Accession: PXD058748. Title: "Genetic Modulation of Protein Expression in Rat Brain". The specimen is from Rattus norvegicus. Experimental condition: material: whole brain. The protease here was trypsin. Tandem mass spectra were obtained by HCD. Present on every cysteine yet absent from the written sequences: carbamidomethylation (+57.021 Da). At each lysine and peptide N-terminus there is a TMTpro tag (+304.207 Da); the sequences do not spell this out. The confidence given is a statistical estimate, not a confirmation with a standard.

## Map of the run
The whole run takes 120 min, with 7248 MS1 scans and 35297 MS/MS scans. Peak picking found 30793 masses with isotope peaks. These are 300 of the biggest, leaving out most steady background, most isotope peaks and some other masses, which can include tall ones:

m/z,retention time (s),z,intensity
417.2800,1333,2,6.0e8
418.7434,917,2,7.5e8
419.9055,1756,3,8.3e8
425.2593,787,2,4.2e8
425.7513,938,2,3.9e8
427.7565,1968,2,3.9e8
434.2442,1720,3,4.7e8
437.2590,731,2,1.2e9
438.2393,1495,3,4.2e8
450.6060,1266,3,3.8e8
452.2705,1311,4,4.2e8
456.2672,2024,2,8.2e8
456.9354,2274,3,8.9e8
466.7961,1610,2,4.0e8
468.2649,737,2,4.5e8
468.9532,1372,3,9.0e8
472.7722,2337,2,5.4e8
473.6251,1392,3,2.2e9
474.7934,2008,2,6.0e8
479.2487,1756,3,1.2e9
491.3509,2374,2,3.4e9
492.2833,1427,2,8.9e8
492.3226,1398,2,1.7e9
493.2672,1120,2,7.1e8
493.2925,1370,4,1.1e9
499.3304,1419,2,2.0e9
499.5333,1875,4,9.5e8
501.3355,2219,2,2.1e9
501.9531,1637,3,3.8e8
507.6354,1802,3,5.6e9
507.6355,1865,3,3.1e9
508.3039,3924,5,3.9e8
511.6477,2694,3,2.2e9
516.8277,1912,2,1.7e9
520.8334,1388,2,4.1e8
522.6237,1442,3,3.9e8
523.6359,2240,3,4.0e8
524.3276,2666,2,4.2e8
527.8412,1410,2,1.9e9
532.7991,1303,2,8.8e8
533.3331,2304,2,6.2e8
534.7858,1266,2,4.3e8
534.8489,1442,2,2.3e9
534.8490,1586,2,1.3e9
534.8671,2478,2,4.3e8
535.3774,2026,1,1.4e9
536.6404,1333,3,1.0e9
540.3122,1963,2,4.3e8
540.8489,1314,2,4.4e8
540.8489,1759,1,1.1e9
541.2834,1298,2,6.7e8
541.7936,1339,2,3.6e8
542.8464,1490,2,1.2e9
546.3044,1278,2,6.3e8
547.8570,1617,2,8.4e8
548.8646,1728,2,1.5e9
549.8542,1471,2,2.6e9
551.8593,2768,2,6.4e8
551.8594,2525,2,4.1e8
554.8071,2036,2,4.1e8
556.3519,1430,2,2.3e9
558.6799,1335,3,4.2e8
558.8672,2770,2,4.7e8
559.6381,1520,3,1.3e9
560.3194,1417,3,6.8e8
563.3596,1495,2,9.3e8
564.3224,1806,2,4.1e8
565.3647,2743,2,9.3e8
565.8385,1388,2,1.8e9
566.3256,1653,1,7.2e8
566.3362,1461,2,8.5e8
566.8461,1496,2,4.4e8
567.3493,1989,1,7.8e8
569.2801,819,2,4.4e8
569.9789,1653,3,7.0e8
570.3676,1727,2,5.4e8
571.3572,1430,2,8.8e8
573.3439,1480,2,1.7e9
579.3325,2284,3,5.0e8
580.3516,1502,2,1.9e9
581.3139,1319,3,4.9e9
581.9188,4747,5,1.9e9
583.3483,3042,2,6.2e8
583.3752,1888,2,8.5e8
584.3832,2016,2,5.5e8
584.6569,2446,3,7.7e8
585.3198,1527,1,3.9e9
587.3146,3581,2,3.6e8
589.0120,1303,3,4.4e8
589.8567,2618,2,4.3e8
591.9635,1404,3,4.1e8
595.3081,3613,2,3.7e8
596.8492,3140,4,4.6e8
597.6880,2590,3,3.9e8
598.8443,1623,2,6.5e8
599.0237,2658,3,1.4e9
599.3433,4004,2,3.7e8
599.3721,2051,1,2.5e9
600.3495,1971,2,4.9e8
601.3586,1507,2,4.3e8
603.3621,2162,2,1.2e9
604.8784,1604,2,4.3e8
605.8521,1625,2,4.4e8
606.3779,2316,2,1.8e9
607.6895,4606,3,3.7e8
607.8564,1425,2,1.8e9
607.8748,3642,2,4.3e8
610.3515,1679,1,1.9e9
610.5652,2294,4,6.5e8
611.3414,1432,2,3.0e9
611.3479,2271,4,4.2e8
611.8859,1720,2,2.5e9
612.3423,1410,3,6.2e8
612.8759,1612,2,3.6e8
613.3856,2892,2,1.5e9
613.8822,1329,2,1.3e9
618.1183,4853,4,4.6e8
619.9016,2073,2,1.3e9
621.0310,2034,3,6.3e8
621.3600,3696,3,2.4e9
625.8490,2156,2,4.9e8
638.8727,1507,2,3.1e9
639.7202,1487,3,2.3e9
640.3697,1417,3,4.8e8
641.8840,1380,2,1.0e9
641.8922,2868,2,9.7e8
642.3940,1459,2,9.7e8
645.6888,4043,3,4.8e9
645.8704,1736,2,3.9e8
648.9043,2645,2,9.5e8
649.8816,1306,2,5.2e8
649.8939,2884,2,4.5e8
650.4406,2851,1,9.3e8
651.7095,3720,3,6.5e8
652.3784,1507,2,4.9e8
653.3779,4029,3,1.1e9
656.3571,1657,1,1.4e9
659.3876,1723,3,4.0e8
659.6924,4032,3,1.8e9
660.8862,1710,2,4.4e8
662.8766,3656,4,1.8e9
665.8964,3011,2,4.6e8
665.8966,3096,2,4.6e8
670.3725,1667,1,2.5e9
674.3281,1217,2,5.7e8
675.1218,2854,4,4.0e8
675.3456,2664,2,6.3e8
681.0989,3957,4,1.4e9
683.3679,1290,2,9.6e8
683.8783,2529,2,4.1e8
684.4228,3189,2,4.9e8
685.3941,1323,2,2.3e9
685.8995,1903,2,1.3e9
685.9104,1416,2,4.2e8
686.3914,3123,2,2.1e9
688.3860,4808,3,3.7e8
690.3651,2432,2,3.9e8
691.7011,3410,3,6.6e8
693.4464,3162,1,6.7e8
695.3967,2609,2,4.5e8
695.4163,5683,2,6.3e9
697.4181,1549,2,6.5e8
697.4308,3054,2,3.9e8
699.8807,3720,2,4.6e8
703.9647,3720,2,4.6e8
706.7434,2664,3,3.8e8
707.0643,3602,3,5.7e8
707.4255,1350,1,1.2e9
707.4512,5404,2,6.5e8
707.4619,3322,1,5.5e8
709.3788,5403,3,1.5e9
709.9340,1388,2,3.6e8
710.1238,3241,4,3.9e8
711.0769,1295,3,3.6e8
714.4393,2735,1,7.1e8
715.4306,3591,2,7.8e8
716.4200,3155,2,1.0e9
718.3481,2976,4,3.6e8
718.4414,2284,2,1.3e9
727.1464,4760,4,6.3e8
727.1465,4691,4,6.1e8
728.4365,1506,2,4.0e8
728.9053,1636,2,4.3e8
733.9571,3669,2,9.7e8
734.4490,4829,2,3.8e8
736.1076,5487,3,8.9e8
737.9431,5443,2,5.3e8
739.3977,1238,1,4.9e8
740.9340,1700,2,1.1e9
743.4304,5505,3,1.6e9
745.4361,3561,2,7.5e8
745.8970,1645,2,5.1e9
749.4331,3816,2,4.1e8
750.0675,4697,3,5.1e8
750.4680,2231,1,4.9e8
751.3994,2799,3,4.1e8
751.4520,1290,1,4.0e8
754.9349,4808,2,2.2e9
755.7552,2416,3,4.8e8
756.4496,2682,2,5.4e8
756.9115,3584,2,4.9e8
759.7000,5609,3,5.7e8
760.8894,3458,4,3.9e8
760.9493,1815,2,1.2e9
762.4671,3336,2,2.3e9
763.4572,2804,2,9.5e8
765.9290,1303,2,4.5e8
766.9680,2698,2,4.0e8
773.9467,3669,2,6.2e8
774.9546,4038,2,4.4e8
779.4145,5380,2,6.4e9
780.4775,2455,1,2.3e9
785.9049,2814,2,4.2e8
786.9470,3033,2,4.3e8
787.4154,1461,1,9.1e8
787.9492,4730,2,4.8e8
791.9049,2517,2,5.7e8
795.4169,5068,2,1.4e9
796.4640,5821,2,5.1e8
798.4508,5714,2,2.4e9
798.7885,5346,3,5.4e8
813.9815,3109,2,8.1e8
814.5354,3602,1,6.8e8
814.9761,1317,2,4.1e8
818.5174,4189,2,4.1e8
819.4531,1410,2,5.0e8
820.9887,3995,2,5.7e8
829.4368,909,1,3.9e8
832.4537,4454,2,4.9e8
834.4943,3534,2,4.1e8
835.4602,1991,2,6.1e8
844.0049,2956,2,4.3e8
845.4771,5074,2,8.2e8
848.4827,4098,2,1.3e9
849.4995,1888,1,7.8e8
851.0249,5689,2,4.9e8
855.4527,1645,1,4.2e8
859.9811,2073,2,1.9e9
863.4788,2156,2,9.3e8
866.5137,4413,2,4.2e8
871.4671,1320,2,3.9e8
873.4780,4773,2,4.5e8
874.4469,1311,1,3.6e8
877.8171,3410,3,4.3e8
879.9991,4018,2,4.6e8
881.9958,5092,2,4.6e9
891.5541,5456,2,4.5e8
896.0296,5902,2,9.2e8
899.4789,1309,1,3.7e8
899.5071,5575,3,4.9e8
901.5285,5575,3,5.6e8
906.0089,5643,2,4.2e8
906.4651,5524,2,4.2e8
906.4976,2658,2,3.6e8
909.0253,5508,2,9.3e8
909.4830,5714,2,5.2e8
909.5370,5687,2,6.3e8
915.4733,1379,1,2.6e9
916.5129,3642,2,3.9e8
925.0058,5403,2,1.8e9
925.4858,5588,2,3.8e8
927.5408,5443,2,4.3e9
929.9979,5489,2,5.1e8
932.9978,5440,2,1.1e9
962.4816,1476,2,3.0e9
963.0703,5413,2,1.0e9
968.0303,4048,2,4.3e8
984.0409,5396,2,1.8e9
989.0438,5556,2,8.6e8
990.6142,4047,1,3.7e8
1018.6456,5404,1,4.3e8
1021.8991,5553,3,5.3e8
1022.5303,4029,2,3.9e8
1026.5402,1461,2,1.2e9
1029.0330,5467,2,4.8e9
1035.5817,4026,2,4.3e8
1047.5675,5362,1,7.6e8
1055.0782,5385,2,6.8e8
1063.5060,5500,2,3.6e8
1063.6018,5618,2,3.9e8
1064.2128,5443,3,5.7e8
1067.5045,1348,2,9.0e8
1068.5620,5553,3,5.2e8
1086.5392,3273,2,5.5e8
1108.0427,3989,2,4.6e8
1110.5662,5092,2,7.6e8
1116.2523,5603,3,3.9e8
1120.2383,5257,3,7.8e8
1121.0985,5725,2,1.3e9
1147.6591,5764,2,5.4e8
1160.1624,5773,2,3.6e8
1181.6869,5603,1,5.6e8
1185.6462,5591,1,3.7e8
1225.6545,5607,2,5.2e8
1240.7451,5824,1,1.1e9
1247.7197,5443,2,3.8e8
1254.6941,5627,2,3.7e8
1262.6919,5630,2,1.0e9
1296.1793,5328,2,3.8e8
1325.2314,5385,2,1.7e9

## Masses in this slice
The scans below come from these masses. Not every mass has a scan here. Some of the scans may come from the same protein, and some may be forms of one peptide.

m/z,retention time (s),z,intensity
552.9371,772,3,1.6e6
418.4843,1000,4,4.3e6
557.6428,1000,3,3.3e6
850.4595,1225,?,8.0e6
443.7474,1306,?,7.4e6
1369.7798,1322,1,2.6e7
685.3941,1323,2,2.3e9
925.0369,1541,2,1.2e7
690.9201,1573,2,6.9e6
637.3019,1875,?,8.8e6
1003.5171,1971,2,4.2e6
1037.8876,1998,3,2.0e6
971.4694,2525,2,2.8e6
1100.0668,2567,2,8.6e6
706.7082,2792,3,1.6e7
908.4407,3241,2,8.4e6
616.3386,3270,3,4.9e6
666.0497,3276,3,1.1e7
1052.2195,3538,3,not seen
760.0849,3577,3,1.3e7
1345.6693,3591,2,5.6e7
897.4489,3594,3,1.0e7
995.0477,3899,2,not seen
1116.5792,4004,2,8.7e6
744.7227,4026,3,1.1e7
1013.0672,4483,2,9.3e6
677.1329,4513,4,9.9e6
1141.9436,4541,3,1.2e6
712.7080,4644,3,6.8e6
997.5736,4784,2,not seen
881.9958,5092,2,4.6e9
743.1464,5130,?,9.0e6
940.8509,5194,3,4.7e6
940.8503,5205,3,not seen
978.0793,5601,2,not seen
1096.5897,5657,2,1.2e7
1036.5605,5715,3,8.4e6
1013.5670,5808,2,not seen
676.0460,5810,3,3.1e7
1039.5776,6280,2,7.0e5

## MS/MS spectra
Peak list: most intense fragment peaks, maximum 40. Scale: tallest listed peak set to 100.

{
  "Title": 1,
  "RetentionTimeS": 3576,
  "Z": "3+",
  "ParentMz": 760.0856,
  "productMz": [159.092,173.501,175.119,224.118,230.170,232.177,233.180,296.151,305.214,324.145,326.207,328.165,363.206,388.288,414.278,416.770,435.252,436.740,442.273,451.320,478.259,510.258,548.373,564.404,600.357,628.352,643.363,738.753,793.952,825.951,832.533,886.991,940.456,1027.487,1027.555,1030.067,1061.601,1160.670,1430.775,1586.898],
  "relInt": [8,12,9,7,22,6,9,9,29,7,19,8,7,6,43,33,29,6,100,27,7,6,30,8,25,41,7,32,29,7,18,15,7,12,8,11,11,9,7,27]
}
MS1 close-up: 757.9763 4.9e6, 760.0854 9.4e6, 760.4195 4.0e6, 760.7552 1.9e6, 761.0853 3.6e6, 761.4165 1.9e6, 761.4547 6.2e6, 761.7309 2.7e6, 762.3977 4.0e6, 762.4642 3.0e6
Interpretation: HWPFM[Oxidation]VVNDAGRPK (99%)
From: Heat shock cognate 71 kDa protein (Hspa8, P63018)
Fragment assignments: immonium W (159.092), intact tag (305.214), b3++ (363.206), a1+ (414.278), y5++ (416.770), b4++ (436.740), b1+ (442.273), y1+ (451.320), b5++ (510.258), y2+ (548.373), a2+ (600.357), b2+ (628.352), precursor-CH4SO+++ (738.753), y12-CH4SO++ (793.952), y12++ (825.951), y5+ (832.533), y7+ (1061.601), y8+ (1160.670), y12-CH4SO+ (1586.898)

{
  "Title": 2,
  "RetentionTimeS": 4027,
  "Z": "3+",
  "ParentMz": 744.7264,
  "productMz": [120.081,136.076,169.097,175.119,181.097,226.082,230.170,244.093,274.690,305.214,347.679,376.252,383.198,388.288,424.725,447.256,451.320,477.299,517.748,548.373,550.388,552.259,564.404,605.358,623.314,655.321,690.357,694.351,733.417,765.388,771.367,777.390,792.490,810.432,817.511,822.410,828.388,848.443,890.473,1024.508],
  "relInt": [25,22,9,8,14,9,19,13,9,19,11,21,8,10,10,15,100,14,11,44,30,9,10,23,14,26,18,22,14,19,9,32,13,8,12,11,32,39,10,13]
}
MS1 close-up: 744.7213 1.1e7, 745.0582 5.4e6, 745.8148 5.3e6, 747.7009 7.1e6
Interpretation: ATQQDFENAMNQVK (99%)
From: Enoyl-CoA delta isomerase 2 (Eci2, Q5XIC0)
Fragment assignments: immonium F (120.081), intact tag (305.214), b1+ (376.252), y1+ (451.320), b2+ (477.299), y2+ (550.388), b3+ (605.358), b4+ (733.417), y4+ (792.490), b5+ (848.443)

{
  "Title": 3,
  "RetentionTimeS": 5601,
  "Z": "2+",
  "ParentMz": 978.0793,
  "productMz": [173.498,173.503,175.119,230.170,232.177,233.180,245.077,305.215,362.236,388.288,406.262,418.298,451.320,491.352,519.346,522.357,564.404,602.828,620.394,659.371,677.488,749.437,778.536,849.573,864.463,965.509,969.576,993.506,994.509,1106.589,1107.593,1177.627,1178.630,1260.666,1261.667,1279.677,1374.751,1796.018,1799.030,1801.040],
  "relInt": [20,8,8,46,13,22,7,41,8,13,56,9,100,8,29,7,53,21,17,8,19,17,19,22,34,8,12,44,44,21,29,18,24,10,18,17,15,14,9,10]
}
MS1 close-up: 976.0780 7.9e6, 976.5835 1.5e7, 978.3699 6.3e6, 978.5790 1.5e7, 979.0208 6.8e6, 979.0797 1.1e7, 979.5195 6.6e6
Interpretation: TLTEDEIATILK (99%)
From: Serine/threonine-protein kinase 3 (Stk3, O54748)
Fragment assignments: internal-ED (245.077), intact tag (305.215), b1+ (406.262), y1+ (451.320), a2+ (491.352), b2+ (519.346), y2+ (564.404), b3+ (620.394), y3+ (677.488), b4+ (749.437), y4+ (778.536), y5+ (849.573), b5+ (864.463), a6+ (965.509), precursor-NH3++ (969.576), b6+ (993.506), b6+ isotope (994.509), b7+ (1106.589), b8+ (1177.627), b8+ isotope (1178.630), b9-H2O+ (1260.666)

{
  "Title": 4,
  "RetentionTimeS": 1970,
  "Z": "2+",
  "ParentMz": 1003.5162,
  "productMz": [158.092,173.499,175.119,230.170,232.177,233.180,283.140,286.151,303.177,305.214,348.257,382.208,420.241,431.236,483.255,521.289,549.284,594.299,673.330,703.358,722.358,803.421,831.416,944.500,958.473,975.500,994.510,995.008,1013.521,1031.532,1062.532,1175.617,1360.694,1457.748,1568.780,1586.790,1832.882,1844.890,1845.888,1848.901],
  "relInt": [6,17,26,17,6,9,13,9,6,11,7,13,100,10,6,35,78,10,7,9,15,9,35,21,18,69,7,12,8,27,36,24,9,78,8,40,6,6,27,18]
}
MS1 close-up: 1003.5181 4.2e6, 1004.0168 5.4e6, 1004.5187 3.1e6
Interpretation: DEPGQLSPGVQYQQR (99%)
From: Cyclin-dependent kinase 18 (Cdk18, O35832)
Fragment assignments: y1-NH3+ (158.092), y1+ (175.119), internal-PGQ (283.140), y2-NH3+ (286.151), y2+ (303.177), intact tag (305.214), internal-PGVQ (382.208), b1+ (420.241), y3+ (431.236), internal-PGQLS (483.255), a2+ (521.289), b2+ (549.284), y4+ (594.299), internal-PGVQYQ (673.330), b4+ (703.358), y5+ (722.358), a5+ (803.421), b5+ (831.416), b6+ (944.500), y8-NH3+ (958.473), y8+ (975.500), precursor-H2O++ (994.510), precursor-NH3++ (995.008), b7-H2O+ (1013.521), b7+ (1031.532), y9+ (1062.532), y10+ (1175.617), y12+ (1360.694), y13+ (1457.748), y14-H2O+ (1568.780), y14+ (1586.790)

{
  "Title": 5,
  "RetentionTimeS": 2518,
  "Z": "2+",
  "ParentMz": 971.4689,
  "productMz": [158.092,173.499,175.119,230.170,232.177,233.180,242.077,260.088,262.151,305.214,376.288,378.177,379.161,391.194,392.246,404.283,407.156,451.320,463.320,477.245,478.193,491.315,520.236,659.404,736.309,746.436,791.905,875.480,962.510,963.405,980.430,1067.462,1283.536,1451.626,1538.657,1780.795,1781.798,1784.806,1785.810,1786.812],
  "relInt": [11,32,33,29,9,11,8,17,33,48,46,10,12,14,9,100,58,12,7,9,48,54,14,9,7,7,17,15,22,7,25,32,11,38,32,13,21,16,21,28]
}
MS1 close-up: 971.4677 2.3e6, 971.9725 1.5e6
Interpretation: VSPASESPFSEEESR (99%)
From: Syntabulin (Sybu, A0A8I6A508)
Fragment assignments: y1-NH3+ (158.092), y1+ (175.119), y2+ (262.151), intact tag (305.214), a1+ (376.288), y3+ (391.194), b1+ (404.283), a2+ (463.320), b2+ (491.315), y4+ (520.236), b4+ (659.404), y6+ (736.309), b5+ (746.436), b6+ (875.480), b7+ (962.510), y8-NH3+ (963.405), y8+ (980.430), y9+ (1067.462), y11+ (1283.536), y13+ (1451.626), y14+ (1538.657)

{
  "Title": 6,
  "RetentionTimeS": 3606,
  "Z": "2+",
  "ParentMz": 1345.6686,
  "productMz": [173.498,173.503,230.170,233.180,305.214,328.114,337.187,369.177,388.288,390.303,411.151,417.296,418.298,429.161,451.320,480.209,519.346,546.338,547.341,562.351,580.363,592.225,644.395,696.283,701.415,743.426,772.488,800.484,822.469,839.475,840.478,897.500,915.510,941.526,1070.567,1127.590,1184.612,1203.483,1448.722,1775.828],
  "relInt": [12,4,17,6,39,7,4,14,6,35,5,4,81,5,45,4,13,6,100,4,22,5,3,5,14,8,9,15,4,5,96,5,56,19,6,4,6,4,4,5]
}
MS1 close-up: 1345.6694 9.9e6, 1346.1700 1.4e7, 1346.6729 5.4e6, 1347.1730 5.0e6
Interpretation: IEPGVDPDDTYNETPYEK (99%)
From: Aminopeptidase B (Rnpep, O09175)
Fragment assignments: intact tag (305.214), internal-DPD (328.114), internal-PGVD (369.177), a1+ (390.303), b1+ (418.298), internal-PDDT (429.161), y1+ (451.320), a2+ (519.346), b2+ (547.341), y2-H2O+ (562.351), y2+ (580.363), internal-PDDTY (592.225), b3+ (644.395), b4+ (701.415), y3+ (743.426), a5+ (772.488), b5+ (800.484), y4-H2O+ (822.469), y4+ (840.478), b6-H2O+ (897.500), b6+ (915.510), y5+ (941.526), y6+ (1070.567), b8+ (1127.590), y7+ (1184.612), y9+ (1448.722), y12+ (1775.828)

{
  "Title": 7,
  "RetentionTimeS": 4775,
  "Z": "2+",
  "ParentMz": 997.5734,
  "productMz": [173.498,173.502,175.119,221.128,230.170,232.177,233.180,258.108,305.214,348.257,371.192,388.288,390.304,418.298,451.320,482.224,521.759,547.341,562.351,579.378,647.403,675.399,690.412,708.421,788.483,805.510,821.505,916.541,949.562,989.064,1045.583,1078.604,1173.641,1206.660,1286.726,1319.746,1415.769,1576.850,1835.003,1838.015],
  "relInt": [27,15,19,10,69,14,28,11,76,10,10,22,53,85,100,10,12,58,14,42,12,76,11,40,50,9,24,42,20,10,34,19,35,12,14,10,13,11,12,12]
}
Interpretation: IEQLQEQLEQK (99%)
From: Hook microtubule-tethering protein 1 (Hook1, A0ABK0LH30)
Fragment assignments: internal-EQ (258.108), intact tag (305.214), internal-EQL (371.192), a1+ (390.304), b1+ (418.298), y1+ (451.320), b2+ (547.341), y2-NH3+ (562.351), y2+ (579.378), a3+ (647.403), b3+ (675.399), y3-H2O+ (690.412), y3+ (708.421), b4+ (788.483), y4+ (821.505), b5+ (916.541), y5+ (949.562), precursor-NH3++ (989.064), b6+ (1045.583), y6+ (1078.604), b7+ (1173.641), y7+ (1206.660), b8+ (1286.726), y8+ (1319.746), b9+ (1415.769), y10+ (1576.850)

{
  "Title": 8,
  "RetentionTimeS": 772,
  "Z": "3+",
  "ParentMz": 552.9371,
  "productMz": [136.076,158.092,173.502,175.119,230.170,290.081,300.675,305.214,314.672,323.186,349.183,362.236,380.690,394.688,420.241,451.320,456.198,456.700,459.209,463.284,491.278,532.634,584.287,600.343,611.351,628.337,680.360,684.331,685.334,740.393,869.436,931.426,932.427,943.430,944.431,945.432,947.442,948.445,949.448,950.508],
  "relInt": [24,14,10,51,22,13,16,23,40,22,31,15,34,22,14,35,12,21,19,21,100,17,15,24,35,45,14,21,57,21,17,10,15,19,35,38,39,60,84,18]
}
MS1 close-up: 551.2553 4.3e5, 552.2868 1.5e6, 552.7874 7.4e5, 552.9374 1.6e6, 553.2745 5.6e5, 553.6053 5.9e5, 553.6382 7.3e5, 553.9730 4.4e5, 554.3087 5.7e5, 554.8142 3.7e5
Interpretation: GEHCEECK (99%)
From: Multiple epidermal growth factor-like domains protein 9 (Megf9, A6J807)
Fragment assignments: intact tag (305.214), b3++ (314.672), b1+ (362.236), b4++ (394.688), y1+ (451.320), b5++ (459.209), a2+ (463.284), b2+ (491.278), a3+ (600.343), y2+ (611.351), b3+ (628.337), y3+ (740.393), y4+ (869.436)

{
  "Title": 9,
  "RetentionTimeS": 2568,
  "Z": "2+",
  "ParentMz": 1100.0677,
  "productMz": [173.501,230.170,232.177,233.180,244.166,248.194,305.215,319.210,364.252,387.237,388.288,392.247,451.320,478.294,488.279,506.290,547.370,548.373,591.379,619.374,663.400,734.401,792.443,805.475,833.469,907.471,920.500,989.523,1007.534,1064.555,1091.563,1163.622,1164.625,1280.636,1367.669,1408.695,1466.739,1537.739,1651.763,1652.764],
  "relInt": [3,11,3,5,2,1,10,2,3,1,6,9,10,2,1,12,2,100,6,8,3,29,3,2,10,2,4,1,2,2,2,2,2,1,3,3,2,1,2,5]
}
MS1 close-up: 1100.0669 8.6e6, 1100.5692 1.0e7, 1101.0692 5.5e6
Interpretation: SNIDVSSGVEDEDPK (99%)
From: Membrane-associated phosphatidylinositol transfer protein 3 (Pitpnm3, M0RDK4)
Fragment assignments: intact tag (305.215), a1+ (364.252), b1+ (392.247), y1+ (451.320), a2+ (478.294), b2-H2O+ (488.279), b2+ (506.290), y2+ (548.373), a3+ (591.379), b3+ (619.374), y3+ (663.400), b4+ (734.401), y4+ (792.443), a5+ (805.475), b5+ (833.469), y5+ (907.471), b6+ (920.500), b7-H2O+ (989.523), b7+ (1007.534), b8+ (1064.555), precursor-NH3++ (1091.563), b9+ (1163.622), b13+ (1651.763)

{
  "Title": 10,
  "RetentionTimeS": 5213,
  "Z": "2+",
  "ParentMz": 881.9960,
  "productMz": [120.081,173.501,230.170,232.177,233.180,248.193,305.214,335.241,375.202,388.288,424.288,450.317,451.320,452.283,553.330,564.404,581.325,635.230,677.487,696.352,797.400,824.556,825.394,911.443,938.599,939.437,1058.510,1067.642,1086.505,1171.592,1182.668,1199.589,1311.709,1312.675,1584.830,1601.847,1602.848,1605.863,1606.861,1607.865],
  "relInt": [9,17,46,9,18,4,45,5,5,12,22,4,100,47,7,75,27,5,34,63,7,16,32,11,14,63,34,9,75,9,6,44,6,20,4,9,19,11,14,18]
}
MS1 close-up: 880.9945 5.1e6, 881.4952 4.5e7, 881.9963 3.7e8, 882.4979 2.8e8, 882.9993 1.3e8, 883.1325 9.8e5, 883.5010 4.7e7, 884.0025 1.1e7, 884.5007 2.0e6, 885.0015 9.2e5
Interpretation: FEDENFILK (99%)
From: Peptidyl-prolyl cis-trans isomerase A (Ppia, P10111)
Fragment assignments: immonium F (120.081), intact tag (305.214), internal-NFI (375.202), a1+ (424.288), y1+ (451.320), b1+ (452.283), a2+ (553.330), y2+ (564.404), b2+ (581.325), y3+ (677.487), b3+ (696.352), a4+ (797.400), y4+ (824.556), b4+ (825.394), a5+ (911.443), y5+ (938.599), b5+ (939.437), a6+ (1058.510), y6+ (1067.642), b6+ (1086.505), a7+ (1171.592), y7+ (1182.668), b7+ (1199.589), y8+ (1311.709), b8+ (1312.675)

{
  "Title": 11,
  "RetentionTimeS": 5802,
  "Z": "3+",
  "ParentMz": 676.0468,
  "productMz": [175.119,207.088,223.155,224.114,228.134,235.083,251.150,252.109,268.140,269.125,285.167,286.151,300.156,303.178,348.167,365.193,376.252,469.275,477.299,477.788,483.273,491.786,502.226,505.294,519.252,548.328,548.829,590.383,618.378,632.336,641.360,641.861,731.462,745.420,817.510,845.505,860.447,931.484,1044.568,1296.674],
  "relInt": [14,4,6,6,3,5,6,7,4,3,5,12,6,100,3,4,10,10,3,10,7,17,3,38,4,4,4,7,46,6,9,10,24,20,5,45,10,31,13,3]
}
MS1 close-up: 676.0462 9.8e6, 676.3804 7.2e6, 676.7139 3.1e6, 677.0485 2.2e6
Interpretation: AEIINHLADLLTDQR (99%)
From: Delta-1-pyrroline-5-carboxylate synthase (Aldh18a1, A0A8I6AAN3)
Fragment assignments: y1+ (175.119), internal-HL-CO (223.155), internal-NH-CO (224.114), internal-IN (228.134), internal-HL (251.150), internal-NH (252.109), y2-H2O+ (285.167), y2-NH3+ (286.151), internal-LAD (300.156), y2+ (303.178), internal-INH (365.193), b1+ (376.252), a2+ (477.299), b6-NH3++ (483.273), b6++ (491.786), y4-NH3+ (502.226), b2+ (505.294), y4+ (519.252), b7++ (548.328), b7++ isotope (548.829), a3+ (590.383), b3+ (618.378), y5+ (632.336), b9++ (641.360), b9++ isotope (641.861), b4+ (731.462), y6+ (745.420), a5+ (817.510), b5+ (845.505), y7+ (860.447), y8+ (931.484), y9+ (1044.568)

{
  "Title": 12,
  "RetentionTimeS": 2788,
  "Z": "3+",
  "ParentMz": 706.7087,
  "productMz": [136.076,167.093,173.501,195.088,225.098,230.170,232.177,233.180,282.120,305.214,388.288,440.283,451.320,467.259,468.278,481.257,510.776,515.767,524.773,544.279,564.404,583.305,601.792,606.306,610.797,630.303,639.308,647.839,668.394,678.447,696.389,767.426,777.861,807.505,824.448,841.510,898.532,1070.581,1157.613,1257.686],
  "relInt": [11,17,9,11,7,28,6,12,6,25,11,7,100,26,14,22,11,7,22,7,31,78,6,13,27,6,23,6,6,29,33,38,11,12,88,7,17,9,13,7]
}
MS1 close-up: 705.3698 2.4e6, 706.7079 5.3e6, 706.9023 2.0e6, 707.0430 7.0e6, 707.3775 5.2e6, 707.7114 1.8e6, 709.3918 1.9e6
Interpretation: YDIAGHSGDGYNIK (99%)
From: von Willebrand factor A domain-containing protein 8 (Vwa8, A0A0G2K3W1)
Fragment assignments: immonium Y (136.076), internal-GH-CO (167.093), internal-GH (195.088), internal-HS (225.098), internal-GHS (282.120), intact tag (305.214), a1+ (440.283), y1+ (451.320), b1+ (468.278), b6++ (481.257), b7-H2O++ (515.767), b7++ (524.773), b8-H2O++ (544.279), y2+ (564.404), b2+ (583.305), b9-H2O++ (601.792), b9++ (610.797), b10-H2O++ (630.303), b10++ (639.308), y9++ (647.839), a3+ (668.394), y3+ (678.447), b3+ (696.389), b4+ (767.426), b12++ (777.861), b5+ (824.448), y4+ (841.510), y5+ (898.532), y7+ (1070.581), y8+ (1157.613)

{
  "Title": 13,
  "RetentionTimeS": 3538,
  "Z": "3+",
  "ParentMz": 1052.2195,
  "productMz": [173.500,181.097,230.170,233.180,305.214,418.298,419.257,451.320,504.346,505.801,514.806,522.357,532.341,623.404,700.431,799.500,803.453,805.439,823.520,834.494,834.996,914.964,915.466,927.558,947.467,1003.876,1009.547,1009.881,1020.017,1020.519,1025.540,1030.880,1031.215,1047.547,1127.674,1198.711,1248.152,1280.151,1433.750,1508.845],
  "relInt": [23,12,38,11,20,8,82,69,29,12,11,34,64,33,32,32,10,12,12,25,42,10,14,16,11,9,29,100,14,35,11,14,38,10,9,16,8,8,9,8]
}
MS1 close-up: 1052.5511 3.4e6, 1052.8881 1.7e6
Interpretation: NLPAVQTVAPM[Oxidation]PEDSAENM[Oxidation]SITAK (90%)
From: Neurobeachin (Nbea, A0A8I6AB61)
Fragment assignments: intact tag (305.214), b1+ (419.257), y1+ (451.320), a2+ (504.346), y2+ (522.357), b2+ (532.341), y3+ (623.404), b4+ (700.431), b5+ (799.500), y5+ (823.520), b6+ (927.558), precursor-CH4SO+++ (1030.880), precursor-CH4SO+++ isotope (1031.215), b8+ (1127.674), b9+ (1198.711)

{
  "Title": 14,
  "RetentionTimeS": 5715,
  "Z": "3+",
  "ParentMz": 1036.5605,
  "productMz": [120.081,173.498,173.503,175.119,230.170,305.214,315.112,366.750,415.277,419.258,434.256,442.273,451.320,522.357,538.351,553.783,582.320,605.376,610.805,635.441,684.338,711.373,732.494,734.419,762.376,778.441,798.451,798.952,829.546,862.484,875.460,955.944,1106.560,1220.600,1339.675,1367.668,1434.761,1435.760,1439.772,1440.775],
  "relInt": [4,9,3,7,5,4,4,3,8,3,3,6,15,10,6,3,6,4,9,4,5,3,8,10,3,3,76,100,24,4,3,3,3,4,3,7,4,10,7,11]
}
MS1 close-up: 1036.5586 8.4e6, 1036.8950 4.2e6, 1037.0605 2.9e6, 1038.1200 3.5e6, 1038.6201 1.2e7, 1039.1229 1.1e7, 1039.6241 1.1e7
Interpretation: HGPDTFFNFPGCSAAAIALPPIAK (90%)
From: Neurobeachin (Nbea, A0A8I6AB61)
Fragment assignments: immonium F (120.081), intact tag (305.214), internal-PGC (315.112), y4++ (366.750), y5++ (415.277), b1+ (442.273), y1+ (451.320), y2+ (522.357), b7++ (553.783), b8++ (610.805), y3+ (635.441), b9++ (684.338), b4+ (711.373), y4+ (732.494), y5+ (829.546), y15-NH3++ (862.484), b15++ (955.944), b7+ (1106.560), b8+ (1220.600), a9+ (1339.675), b9+ (1367.668)

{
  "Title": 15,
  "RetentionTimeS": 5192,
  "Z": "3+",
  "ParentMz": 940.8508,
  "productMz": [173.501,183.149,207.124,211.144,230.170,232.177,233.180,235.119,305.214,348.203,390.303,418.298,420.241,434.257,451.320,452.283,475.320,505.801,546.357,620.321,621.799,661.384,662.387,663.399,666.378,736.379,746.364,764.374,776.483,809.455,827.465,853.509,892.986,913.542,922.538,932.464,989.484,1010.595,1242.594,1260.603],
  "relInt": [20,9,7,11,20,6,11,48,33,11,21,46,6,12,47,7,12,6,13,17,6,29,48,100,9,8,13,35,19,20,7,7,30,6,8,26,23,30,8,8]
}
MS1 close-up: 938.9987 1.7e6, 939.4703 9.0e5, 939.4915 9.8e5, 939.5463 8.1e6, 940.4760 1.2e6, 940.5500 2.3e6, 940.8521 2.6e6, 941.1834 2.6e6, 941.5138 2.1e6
Interpretation: EADGSPAGPSSPLVGALPHLPDK (99%)
From: VPS9 domain containing 1 (Vps9d1, A0A8J8XTW6)
Fragment assignments: internal-PL-CO (183.149), internal-PH-CO (207.124), internal-PL (211.144), internal-PH (235.119), intact tag (305.214), internal-LPH (348.203), b1+ (434.257), y1+ (451.320), y6++ (505.801), b3+ (620.321), y3+ (663.399), a5+ (736.379), b5-H2O+ (746.364), b5+ (764.374), y4+ (776.483), y5+ (913.542), b7+ (932.464), b8+ (989.484), y6+ (1010.595), b11-H2O+ (1242.594), b11+ (1260.603)

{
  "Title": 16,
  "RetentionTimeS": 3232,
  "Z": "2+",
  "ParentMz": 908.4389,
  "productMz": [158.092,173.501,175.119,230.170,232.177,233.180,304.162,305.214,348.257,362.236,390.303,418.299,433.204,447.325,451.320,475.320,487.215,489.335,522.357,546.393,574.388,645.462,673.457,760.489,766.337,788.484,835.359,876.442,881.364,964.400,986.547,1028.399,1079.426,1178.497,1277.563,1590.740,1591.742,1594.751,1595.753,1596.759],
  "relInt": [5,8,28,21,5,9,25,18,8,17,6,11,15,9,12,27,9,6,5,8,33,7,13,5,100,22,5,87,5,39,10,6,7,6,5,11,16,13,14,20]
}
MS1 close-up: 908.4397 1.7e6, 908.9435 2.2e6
Interpretation: GLVVDM[Oxidation]DGFEEER (99%)
From: Alanine--tRNA ligase, cytoplasmic (Aars1, P50475)
Fragment assignments: y1-NH3+ (158.092), y1+ (175.119), y2+ (304.162), intact tag (305.214), b1+ (362.236), y3+ (433.204), a2+ (447.325), b2+ (475.320), a3+ (546.393), b3+ (574.388), a4+ (645.462), b4+ (673.457), a5+ (760.489), y6+ (766.337), b5+ (788.484), precursor-CH4SO++ (876.442), y7+ (881.364), y8-CH4SO+ (964.400), b7-CH4SO+ (986.547), y8+ (1028.399), y9-CH4SO+ (1079.426), y10-CH4SO+ (1178.497), y11-CH4SO+ (1277.563)

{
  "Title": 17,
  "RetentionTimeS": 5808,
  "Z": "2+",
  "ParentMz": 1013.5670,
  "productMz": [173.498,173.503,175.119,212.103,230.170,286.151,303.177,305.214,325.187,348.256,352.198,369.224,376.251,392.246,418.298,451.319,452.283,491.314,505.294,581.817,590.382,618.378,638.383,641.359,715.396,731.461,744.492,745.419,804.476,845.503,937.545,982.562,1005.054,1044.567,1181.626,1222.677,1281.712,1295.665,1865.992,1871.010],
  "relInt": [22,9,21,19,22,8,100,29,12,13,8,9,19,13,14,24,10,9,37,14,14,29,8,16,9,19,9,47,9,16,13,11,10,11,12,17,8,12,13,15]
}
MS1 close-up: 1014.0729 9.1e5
The same neutral mass as scan 11, in a different charge state and at about the same time. The peaks in common include scan 11's b3+, b4+, b5+, b9++, y1+, y2+, y6+ and y9+.
Interpretation: AEIINHLADLLTDQR (99%)
From: Delta-1-pyrroline-5-carboxylate synthase (Aldh18a1, A0A8I6AAN3)
Fragment assignments: y1+ (175.119), y2-NH3+ (286.151), y2+ (303.177), intact tag (305.214), a1+ (348.256), b1+ (376.251), b2+ (505.294), a3+ (590.382), b3+ (618.378), b9++ (641.359), b4+ (731.461), y6+ (745.419), b5+ (845.503), b6+ (982.562), precursor-NH3++ (1005.054), y9+ (1044.567), y10+ (1181.626), b9+ (1281.712), y11+ (1295.665)

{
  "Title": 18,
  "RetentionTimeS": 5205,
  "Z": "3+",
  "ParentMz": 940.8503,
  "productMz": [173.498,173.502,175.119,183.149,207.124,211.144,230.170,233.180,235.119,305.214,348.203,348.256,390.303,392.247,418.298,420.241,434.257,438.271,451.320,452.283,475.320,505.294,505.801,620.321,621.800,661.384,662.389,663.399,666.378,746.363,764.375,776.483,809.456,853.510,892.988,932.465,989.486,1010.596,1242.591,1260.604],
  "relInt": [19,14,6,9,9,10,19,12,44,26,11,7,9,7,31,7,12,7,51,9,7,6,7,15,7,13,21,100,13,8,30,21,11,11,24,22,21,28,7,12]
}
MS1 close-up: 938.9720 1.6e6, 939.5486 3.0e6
The same precursor as scan 15 and at about the same time. Shared peaks include that scan's b7+, b8+, b11+, y1+, y3+, y4+, y6+ and y6++.
Interpretation: EADGSPAGPSSPLVGALPHLPDK (99%)
From: VPS9 domain containing 1 (Vps9d1, A0A8J8XTW6)
Fragment assignments: internal-PL-CO (183.149), internal-PH-CO (207.124), internal-PL (211.144), internal-PH (235.119), intact tag (305.214), internal-LPH (348.203), b1+ (434.257), internal-PLVGA (438.271), y1+ (451.320), b2+ (505.294), y6++ (505.801), b3+ (620.321), y3+ (663.399), b5-H2O+ (746.363), b5+ (764.375), y4+ (776.483), b7+ (932.465), b8+ (989.486), y6+ (1010.596), b11-H2O+ (1242.591), b11+ (1260.604)

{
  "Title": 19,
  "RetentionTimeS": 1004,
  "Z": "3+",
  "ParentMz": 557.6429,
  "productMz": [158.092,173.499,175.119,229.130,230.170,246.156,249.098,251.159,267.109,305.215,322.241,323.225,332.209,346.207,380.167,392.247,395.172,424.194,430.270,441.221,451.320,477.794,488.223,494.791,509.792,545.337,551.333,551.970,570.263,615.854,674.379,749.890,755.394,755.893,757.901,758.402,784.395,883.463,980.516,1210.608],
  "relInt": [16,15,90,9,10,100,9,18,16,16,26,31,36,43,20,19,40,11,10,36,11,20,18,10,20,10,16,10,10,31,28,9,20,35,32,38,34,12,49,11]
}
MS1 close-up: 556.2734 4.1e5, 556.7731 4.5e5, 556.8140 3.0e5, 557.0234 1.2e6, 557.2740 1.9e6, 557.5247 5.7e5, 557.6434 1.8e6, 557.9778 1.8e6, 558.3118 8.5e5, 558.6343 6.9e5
Interpretation: RTEPVTLEHER (99%)
From: Lysophosphatidylserine lipase ABHD12 (Abhd12, Q6AYT7)
Fragment assignments: y1-NH3+ (158.092), y1+ (175.119), internal-EH-H2O (249.098), internal-EH (267.109), intact tag (305.215), b3++ (346.207), y3-NH3+ (424.194), y3+ (441.221), b6++ (494.791), b2-NH3+ (545.337), b7++ (551.333), precursor-NH3+++ (551.970), y4+ (570.263), b8++ (615.854), b3-NH3+ (674.379), y6+ (784.395), y7+ (883.463), y8+ (980.516), y10+ (1210.608)

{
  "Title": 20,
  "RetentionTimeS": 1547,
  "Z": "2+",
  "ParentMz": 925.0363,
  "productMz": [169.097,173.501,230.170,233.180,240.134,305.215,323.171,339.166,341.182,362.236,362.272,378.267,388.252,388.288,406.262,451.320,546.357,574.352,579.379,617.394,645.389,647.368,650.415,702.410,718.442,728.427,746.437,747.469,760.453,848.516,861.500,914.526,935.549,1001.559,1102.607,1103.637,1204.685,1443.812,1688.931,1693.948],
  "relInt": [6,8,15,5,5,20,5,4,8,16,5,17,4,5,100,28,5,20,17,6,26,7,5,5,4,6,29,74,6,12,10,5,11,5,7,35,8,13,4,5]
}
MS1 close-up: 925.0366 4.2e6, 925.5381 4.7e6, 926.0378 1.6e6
Interpretation: TPAATPASTPAQK (99%)
From: DNA repair protein XRCC1 (Xrcc1, Q9ESZ0)
Fragment assignments: internal-PA (169.097), internal-PAA (240.134), intact tag (305.215), internal-PAAT (341.182), a1+ (378.267), b1+ (406.262), y1+ (451.320), a3+ (546.357), b3+ (574.352), y2+ (579.379), a4+ (617.394), b4+ (645.389), y3+ (650.415), a5+ (718.442), b5-H2O+ (728.427), b5+ (746.437), y4+ (747.469), y5+ (848.516), b7+ (914.526), y6+ (935.549), b8+ (1001.559), b9+ (1102.607), y8+ (1103.637), y9+ (1204.685), y12+ (1443.812)

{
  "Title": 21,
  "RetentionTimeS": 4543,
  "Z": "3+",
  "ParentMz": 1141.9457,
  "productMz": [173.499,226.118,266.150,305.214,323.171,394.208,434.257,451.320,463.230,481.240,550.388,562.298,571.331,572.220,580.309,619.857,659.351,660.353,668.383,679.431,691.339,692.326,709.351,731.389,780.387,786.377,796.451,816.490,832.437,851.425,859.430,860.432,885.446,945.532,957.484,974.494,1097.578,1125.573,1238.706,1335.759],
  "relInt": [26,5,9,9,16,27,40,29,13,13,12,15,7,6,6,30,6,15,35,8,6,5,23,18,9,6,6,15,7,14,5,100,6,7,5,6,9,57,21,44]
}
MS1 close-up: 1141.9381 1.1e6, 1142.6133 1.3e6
Interpretation: EPEAEPPAPPQASVEAALPPPVEHEVK (99%)
From: Apoptotic chromatin condensation inducer in the nucleus (Acin1, E9PST5)
Fragment assignments: internal-PQ (226.118), internal-PPA (266.150), intact tag (305.214), internal-PPQ (323.171), internal-APPQ (394.208), b1+ (434.257), y1+ (451.320), internal-PVEH (463.230), internal-PPQAS (481.240), y2+ (550.388), internal-PAPPQA (562.298), y7++ (571.331), internal-PPQASV (580.309), y8++ (619.857), b3+ (660.353), y9++ (668.383), y3+ (679.431), internal-PVEHEV (691.339), b4+ (731.389), y4+ (816.490), a5+ (832.437), b5+ (860.432), y5+ (945.532), b6+ (957.484), a8+ (1097.578), b8+ (1125.573), y8+ (1238.706), y9+ (1335.759)

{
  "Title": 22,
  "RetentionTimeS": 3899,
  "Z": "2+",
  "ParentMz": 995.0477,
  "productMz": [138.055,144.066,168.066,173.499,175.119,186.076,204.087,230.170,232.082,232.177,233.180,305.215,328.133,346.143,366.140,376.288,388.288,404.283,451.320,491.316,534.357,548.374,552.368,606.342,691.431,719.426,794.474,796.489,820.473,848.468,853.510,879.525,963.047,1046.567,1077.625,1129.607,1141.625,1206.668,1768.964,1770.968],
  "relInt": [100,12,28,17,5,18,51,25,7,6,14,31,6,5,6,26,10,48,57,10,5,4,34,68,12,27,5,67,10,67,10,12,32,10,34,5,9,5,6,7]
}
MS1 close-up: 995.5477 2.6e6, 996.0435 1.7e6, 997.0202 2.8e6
Interpretation: VSDIEPTM[Oxidation]PFTK (99%)
From: Presequence protease, mitochondrial (Pitrm1, A0A0G2K6D5)
Fragment assignments: intact tag (305.215), internal-PTM[Oxidation]-H2O (328.133), internal-PTM[Oxidation] (346.143), a1+ (376.288), b1+ (404.283), y1+ (451.320), b2+ (491.316), y2-H2O+ (534.357), y2+ (552.368), b3+ (606.342), a4+ (691.431), b4+ (719.426), y4+ (796.489), a5+ (820.473), b5+ (848.468), y5-CH4SO+ (879.525), precursor-CH4SO++ (963.047), b7+ (1046.567), y7-CH4SO+ (1077.625), b8-CH4SO+ (1129.607), y7+ (1141.625), y8-CH4SO+ (1206.668)

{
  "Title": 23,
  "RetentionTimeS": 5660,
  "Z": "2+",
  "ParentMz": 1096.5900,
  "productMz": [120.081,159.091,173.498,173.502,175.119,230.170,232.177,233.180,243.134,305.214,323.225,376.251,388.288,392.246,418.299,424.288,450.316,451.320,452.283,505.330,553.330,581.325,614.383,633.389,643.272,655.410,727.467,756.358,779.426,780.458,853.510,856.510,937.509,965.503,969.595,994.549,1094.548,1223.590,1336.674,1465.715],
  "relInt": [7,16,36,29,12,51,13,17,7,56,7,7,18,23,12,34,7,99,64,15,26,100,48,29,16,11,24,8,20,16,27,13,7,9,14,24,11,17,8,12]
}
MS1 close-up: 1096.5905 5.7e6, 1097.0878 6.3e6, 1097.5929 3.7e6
Interpretation: FEPTWEELELYK (99%)
From: GDP-fucose protein O-fucosyltransferase 2 (Pofut2, D3ZUN5)
Fragment assignments: immonium F (120.081), immonium W (159.091), internal-EL (243.134), intact tag (305.214), a1+ (424.288), y1+ (451.320), b1+ (452.283), a2+ (553.330), b2+ (581.325), y2+ (614.383), internal-PTWEE (643.272), y3+ (727.467), internal-PTWEEL (756.358), b4+ (779.426), y4+ (856.510), a5+ (937.509), b5+ (965.503), y5+ (969.595), b6+ (1094.548), b7+ (1223.590), b8+ (1336.674), b9+ (1465.715)

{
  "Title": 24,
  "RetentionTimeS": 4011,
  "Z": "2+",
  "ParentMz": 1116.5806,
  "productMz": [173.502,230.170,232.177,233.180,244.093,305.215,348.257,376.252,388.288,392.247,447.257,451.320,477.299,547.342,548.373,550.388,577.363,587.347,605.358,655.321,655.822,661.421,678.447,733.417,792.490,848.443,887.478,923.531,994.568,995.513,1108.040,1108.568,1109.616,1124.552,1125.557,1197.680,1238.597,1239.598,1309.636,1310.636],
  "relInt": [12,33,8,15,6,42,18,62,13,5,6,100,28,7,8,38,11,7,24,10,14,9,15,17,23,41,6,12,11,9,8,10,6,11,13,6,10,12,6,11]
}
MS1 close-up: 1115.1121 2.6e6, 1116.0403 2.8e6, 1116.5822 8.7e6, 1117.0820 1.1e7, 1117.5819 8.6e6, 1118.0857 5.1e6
The same neutral mass as scan 2, at another charge and at about the same time. The peaks in common include that scan's b1+, b2+, b3+, b4+, b5+, y1+, y2+ and y4+.
Interpretation: ATQQDFENAMNQVK (99%)
From: Enoyl-CoA delta isomerase 2 (Eci2, Q5XIC0)
Fragment assignments: internal-QD (244.093), intact tag (305.215), a1+ (348.257), b1+ (376.252), y1+ (451.320), b2+ (477.299), y2+ (550.388), a3+ (577.363), b3-H2O+ (587.347), b3+ (605.358), y3-NH3+ (661.421), y3+ (678.447), b4+ (733.417), y4+ (792.490), b5+ (848.443), y5+ (923.531), y6+ (994.568), b6+ (995.513), b7+ (1124.552), b7+ isotope (1125.557), b8+ (1238.597), b8+ isotope (1239.598), b9+ (1309.636)

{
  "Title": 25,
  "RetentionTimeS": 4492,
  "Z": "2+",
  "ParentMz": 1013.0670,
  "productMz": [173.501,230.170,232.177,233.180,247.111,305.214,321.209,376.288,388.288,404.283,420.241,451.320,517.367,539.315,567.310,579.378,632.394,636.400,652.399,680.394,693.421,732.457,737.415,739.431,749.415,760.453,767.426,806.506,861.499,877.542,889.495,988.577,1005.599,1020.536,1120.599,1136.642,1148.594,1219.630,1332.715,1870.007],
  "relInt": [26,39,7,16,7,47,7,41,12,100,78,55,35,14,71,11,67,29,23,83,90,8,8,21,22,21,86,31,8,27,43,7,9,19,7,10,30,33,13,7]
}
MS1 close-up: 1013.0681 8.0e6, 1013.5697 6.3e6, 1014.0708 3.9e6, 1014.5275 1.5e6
Interpretation: VIDQEMQAIGGQK (99%)
From: Probable proline--tRNA ligase, mitochondrial (Pars2, Q5M7W7)
Fragment assignments: intact tag (305.214), a1+ (376.288), b1+ (404.283), y1+ (451.320), b2+ (517.367), y2+ (579.378), b3+ (632.394), y3+ (636.400), y4+ (693.421), a4+ (732.457), b4+ (760.453), y5+ (806.506), a5+ (861.499), y6+ (877.542), b5+ (889.495), y7-NH3+ (988.577), y7+ (1005.599), b6+ (1020.536), a7+ (1120.599), y8+ (1136.642), b7+ (1148.594), b8+ (1219.630), b9+ (1332.715)

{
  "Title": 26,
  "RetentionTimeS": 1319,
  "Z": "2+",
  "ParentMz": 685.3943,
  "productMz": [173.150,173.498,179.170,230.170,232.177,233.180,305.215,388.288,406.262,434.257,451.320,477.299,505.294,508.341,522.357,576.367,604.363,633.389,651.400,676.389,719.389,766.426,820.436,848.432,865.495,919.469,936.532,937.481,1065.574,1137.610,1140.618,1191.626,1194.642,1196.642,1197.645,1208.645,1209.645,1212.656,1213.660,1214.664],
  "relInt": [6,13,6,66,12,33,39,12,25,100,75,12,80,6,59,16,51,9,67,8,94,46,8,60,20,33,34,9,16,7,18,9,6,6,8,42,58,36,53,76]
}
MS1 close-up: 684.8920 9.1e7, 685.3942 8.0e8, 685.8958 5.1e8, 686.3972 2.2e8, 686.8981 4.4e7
Interpretation: EAVDEAK (85%) / EEVAEGK (10%)
More than one sequence is compatible with the scan.
Fragment assignments under the best match: intact tag (305.215), a1+ (406.262), b1+ (434.257), y1+ (451.320), a2+ (477.299), b2+ (505.294), y2+ (522.357), a3+ (576.367), b3+ (604.363), y3-H2O+ (633.389), y3+ (651.400), precursor-H2O++ (676.389), b4+ (719.389), y4+ (766.426), a5+ (820.436), b5+ (848.432), y5+ (865.495), b6+ (919.469), y6+ (936.532)

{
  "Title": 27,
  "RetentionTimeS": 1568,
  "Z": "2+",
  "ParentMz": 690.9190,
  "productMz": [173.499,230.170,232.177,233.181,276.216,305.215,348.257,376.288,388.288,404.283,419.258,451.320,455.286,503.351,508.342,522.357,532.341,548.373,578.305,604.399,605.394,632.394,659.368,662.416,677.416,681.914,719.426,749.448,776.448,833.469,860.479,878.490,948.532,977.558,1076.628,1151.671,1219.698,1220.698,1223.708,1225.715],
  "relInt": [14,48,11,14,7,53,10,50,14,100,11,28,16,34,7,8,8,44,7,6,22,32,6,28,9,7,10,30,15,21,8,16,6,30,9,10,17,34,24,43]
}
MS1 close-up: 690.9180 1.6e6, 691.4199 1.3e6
Interpretation: VVESGGPK (99%)
From: HEAT repeat-containing protein 1 (Heatr1, M0R3U0)
Fragment assignments: intact tag (305.215), a1+ (376.288), b1+ (404.283), y1+ (451.320), b2+ (503.351), y2+ (548.373), a3+ (604.399), y3+ (605.394), b3+ (632.394), y4+ (662.416), precursor-H2O++ (681.914), b4+ (719.426), y5+ (749.448), b5+ (776.448), b6+ (833.469), y6-H2O+ (860.479), y6+ (878.490), y7+ (977.558)

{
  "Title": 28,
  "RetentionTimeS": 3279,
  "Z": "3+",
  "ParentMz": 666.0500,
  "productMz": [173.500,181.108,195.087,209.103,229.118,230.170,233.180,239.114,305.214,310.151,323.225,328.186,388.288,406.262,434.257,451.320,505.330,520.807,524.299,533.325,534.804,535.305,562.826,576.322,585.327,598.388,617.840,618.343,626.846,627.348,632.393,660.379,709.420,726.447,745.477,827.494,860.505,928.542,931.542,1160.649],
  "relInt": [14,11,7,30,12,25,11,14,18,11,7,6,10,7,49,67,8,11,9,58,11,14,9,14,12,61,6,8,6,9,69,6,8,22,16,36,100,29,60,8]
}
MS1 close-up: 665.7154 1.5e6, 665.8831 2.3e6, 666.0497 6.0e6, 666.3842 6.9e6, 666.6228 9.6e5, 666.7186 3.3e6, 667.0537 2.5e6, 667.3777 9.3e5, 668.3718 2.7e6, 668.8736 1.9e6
Interpretation: EVVLDAHTTQFK (99%)
From: 1-phosphatidylinositol 4,5-bisphosphate phosphodiesterase beta-3 (Plcb3, Q99JE6)
Fragment assignments: internal-AH-CO (181.108), internal-AH (209.103), internal-LD (229.118), internal-HT (239.114), intact tag (305.214), internal-AHT (310.151), internal-VLD (328.186), a1+ (406.262), b1+ (434.257), y1+ (451.320), a2+ (505.330), y6-H2O++ (524.299), b2+ (533.325), b7++ (534.804), b7++ isotope (535.305), b8-H2O++ (576.322), b8++ (585.327), y2+ (598.388), b9-H2O++ (626.846), b9-H2O++ isotope (627.348), b3+ (632.393), precursor-NH3+++ (660.379), y3-NH3+ (709.420), y3+ (726.447), b4+ (745.477), y4+ (827.494), b5+ (860.505), y5+ (928.542), b6+ (931.542)

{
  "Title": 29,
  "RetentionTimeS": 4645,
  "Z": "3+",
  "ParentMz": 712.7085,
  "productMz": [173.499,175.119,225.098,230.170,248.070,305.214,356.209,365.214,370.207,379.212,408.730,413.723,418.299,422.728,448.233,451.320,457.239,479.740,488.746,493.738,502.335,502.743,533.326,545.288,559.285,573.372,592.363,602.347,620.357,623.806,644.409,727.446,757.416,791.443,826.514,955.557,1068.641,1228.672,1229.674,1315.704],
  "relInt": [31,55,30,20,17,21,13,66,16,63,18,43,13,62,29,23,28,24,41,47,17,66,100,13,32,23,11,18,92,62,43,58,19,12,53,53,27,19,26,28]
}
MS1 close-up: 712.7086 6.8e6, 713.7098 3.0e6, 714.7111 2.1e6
Interpretation: LDSHSCLEVM[Oxidation]AATLLR (99%)
From: Aminopeptidase B (Rnpep, O09175)
Fragment assignments: y1+ (175.119), internal-SH (225.098), internal-SC (248.070), intact tag (305.214), b4-H2O++ (370.207), b4++ (379.212), b5-H2O++ (413.723), b1+ (418.299), b5++ (422.728), b6-H2O++ (493.738), y4+ (502.335), b6++ (502.743), b2+ (533.326), b7++ (559.285), y5+ (573.372), a3+ (592.363), b3-H2O+ (602.347), b3+ (620.357), b8++ (623.806), y6+ (644.409), y7-CH4SO+ (727.446), b4+ (757.416), y7+ (791.443), y8-CH4SO+ (826.514), y9-CH4SO+ (955.557), y10-CH4SO+ (1068.641), y11-CH4SO+ (1228.672), y11-CH4SO+ isotope (1229.674), y12-CH4SO+ (1315.704)

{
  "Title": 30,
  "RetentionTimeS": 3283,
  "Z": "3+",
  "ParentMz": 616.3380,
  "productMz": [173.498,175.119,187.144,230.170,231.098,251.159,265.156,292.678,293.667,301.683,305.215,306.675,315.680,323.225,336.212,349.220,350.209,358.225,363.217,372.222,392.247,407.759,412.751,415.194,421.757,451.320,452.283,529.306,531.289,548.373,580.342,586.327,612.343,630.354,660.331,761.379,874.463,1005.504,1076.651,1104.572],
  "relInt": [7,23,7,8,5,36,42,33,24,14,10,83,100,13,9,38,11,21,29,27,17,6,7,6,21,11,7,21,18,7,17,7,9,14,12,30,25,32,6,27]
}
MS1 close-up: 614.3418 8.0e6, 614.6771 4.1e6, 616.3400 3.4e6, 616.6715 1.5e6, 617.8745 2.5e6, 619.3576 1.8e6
Interpretation: SHTIVMLTEVQER (99%)
From: Receptor-type tyrosine-protein phosphatase epsilon (Ptpre, B2GV87)
Fragment assignments: y1+ (175.119), internal-TE (231.098), b2++ (265.156), intact tag (305.215), b3-H2O++ (306.675), b3++ (315.680), b4-H2O++ (363.217), b4++ (372.222), b1+ (392.247), b5-H2O++ (412.751), y3-NH3+ (415.194), b5++ (421.757), b2+ (529.306), y4+ (531.289), b3-H2O+ (612.343), b3+ (630.354), y5+ (660.331), y6+ (761.379), y7+ (874.463), y8+ (1005.504), y9+ (1104.572)

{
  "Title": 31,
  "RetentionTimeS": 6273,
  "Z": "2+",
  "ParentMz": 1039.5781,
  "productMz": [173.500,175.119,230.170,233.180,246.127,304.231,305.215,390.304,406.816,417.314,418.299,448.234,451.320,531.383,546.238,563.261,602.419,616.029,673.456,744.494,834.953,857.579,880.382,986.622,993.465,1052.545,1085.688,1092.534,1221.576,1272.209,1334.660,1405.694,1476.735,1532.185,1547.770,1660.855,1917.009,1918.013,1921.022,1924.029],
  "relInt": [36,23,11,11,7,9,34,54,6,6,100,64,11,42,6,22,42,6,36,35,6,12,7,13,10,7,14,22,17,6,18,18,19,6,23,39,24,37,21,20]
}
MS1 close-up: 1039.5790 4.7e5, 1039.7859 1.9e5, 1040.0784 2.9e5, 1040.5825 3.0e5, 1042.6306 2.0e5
Interpretation: ILAAAIEVLSTEDCIR (99%)
From: Probable proline--tRNA ligase, mitochondrial (Pars2, Q5M7W7)
Fragment assignments: y1+ (175.119), intact tag (305.215), a1+ (390.304), b1+ (418.299), y3+ (448.234), b2+ (531.383), y4-NH3+ (546.238), y4+ (563.261), b3+ (602.419), b4+ (673.456), b5+ (744.494), b6+ (857.579), y7+ (880.382), b7+ (986.622), y8+ (993.465), b8+ (1085.688), y9+ (1092.534), y10+ (1221.576), y11+ (1334.660), y12+ (1405.694), y13+ (1476.735), y14+ (1547.770), y15+ (1660.855)

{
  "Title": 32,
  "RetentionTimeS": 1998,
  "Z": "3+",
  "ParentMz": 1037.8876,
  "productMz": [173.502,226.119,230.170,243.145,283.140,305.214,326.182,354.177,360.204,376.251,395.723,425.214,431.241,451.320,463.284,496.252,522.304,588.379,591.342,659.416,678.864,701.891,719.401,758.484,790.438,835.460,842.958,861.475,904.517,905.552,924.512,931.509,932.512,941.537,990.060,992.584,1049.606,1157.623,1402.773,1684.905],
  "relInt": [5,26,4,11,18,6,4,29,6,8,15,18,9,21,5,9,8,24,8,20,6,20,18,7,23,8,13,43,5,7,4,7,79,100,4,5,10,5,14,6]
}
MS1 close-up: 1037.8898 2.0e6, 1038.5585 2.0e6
Interpretation: ASQQAAAPQQAAPGQPQQGSFVAHK (99%)
From: Zinc finger CCCH domain-containing protein 18 (Zc3h18, Q6TQE1)
Fragment assignments: internal-PQ (226.119), internal-PGQ (283.140), intact tag (305.214), internal-PQQ (354.177), b1+ (376.251), internal-APQQ (425.214), y1+ (451.320), b2+ (463.284), internal-PQQAA (496.252), y2+ (588.379), b3+ (591.342), y3+ (659.416), y10++ (701.891), b4+ (719.401), y4+ (758.484), b5+ (790.438), y13++ (842.958), b6+ (861.475), a7+ (904.517), y5+ (905.552), b7+ (932.512), y6+ (992.584), y7+ (1049.606), b9+ (1157.623), y10+ (1402.773), y13+ (1684.905)

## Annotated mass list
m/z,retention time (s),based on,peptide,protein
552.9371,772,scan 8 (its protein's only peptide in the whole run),GEHCEECK,Megf9 (rests on one peptide)
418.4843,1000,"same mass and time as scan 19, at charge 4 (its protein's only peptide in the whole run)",RTEPVTLEHER,Abhd12 (rests on one peptide)
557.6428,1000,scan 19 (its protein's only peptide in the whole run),RTEPVTLEHER,Abhd12 (rests on one peptide)
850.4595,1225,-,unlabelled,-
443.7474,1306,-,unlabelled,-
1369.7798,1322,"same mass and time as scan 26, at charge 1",EAVDEAK,-
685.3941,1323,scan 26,EAVDEAK,-
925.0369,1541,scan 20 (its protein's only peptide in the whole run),TPAATPASTPAQK,Xrcc1 (rests on one peptide)
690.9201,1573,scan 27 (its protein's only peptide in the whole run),VVESGGPK,Heatr1 (rests on one peptide)
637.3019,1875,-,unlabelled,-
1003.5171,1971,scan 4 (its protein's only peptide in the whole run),DEPGQLSPGVQYQQR,Cdk18 (rests on one peptide)
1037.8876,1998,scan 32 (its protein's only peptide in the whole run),ASQQAAAPQQAAPGQPQQGSFVAHK,Zc3h18 (rests on one peptide)
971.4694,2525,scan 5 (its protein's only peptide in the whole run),VSPASESPFSEEESR,Sybu (rests on one peptide)
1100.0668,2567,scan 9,SNIDVSSGVEDEDPK,Pitpnm3
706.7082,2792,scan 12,YDIAGHSGDGYNIK,Vwa8
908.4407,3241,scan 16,GLVVDM[Oxidation]DGFEEER,Aars1
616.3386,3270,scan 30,SHTIVMLTEVQER,Ptpre
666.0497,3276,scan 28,EVVLDAHTTQFK,Plcb3
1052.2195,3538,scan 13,NLPAVQTVAPM[Oxidation]PEDSAENM[Oxidation]SITAK,Nbea
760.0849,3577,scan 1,HWPFM[Oxidation]VVNDAGRPK,Hspa8
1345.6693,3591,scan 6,IEPGVDPDDTYNETPYEK,Rnpep
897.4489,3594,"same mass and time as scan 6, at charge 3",IEPGVDPDDTYNETPYEK,Rnpep
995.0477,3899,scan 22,VSDIEPTM[Oxidation]PFTK,Pitrm1
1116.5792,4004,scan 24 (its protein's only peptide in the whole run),ATQQDFENAMNQVK,Eci2 (rests on one peptide)
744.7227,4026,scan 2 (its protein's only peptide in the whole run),ATQQDFENAMNQVK,Eci2 (rests on one peptide)
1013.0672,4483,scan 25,VIDQEMQAIGGQK,Pars2
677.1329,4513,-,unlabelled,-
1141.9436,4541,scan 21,EPEAEPPAPPQASVEAALPPPVEHEVK,Acin1
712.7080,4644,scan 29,LDSHSCLEVM[Oxidation]AATLLR,Rnpep
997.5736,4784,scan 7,IEQLQEQLEQK,Hook1
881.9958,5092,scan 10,FEDENFILK,Ppia
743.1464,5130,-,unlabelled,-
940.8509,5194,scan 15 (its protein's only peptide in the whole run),EADGSPAGPSSPLVGALPHLPDK,Vps9d1 (rests on one peptide)
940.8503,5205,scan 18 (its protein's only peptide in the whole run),EADGSPAGPSSPLVGALPHLPDK,Vps9d1 (rests on one peptide)
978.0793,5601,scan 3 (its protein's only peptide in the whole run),TLTEDEIATILK,Stk3 (rests on one peptide)
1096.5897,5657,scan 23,FEPTWEELELYK,Pofut2
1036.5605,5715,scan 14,HGPDTFFNFPGCSAAAIALPPIAK,Nbea
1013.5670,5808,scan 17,AEIINHLADLLTDQR,Aldh18a1
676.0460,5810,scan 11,AEIINHLADLLTDQR,Aldh18a1
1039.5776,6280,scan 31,ILAAAIEVLSTEDCIR,Pars2

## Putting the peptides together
- Scans 6 and 29: 2 peptides of Aminopeptidase B (Rnpep, O09175). These scans cover residues 80-95 and 399-416 of its 650 residues.
- Scans 13 and 14: 2 peptides of Neurobeachin (Nbea, A0A8I6AB61). These scans cover residues 219-242 and 1856-1879 of its 2938 residues.
- Scans 25 and 31: 2 peptides of Probable proline--tRNA ligase, mitochondrial (Pars2, Q5M7W7). These scans cover residues 104-116 and 347-362 of its 475 residues.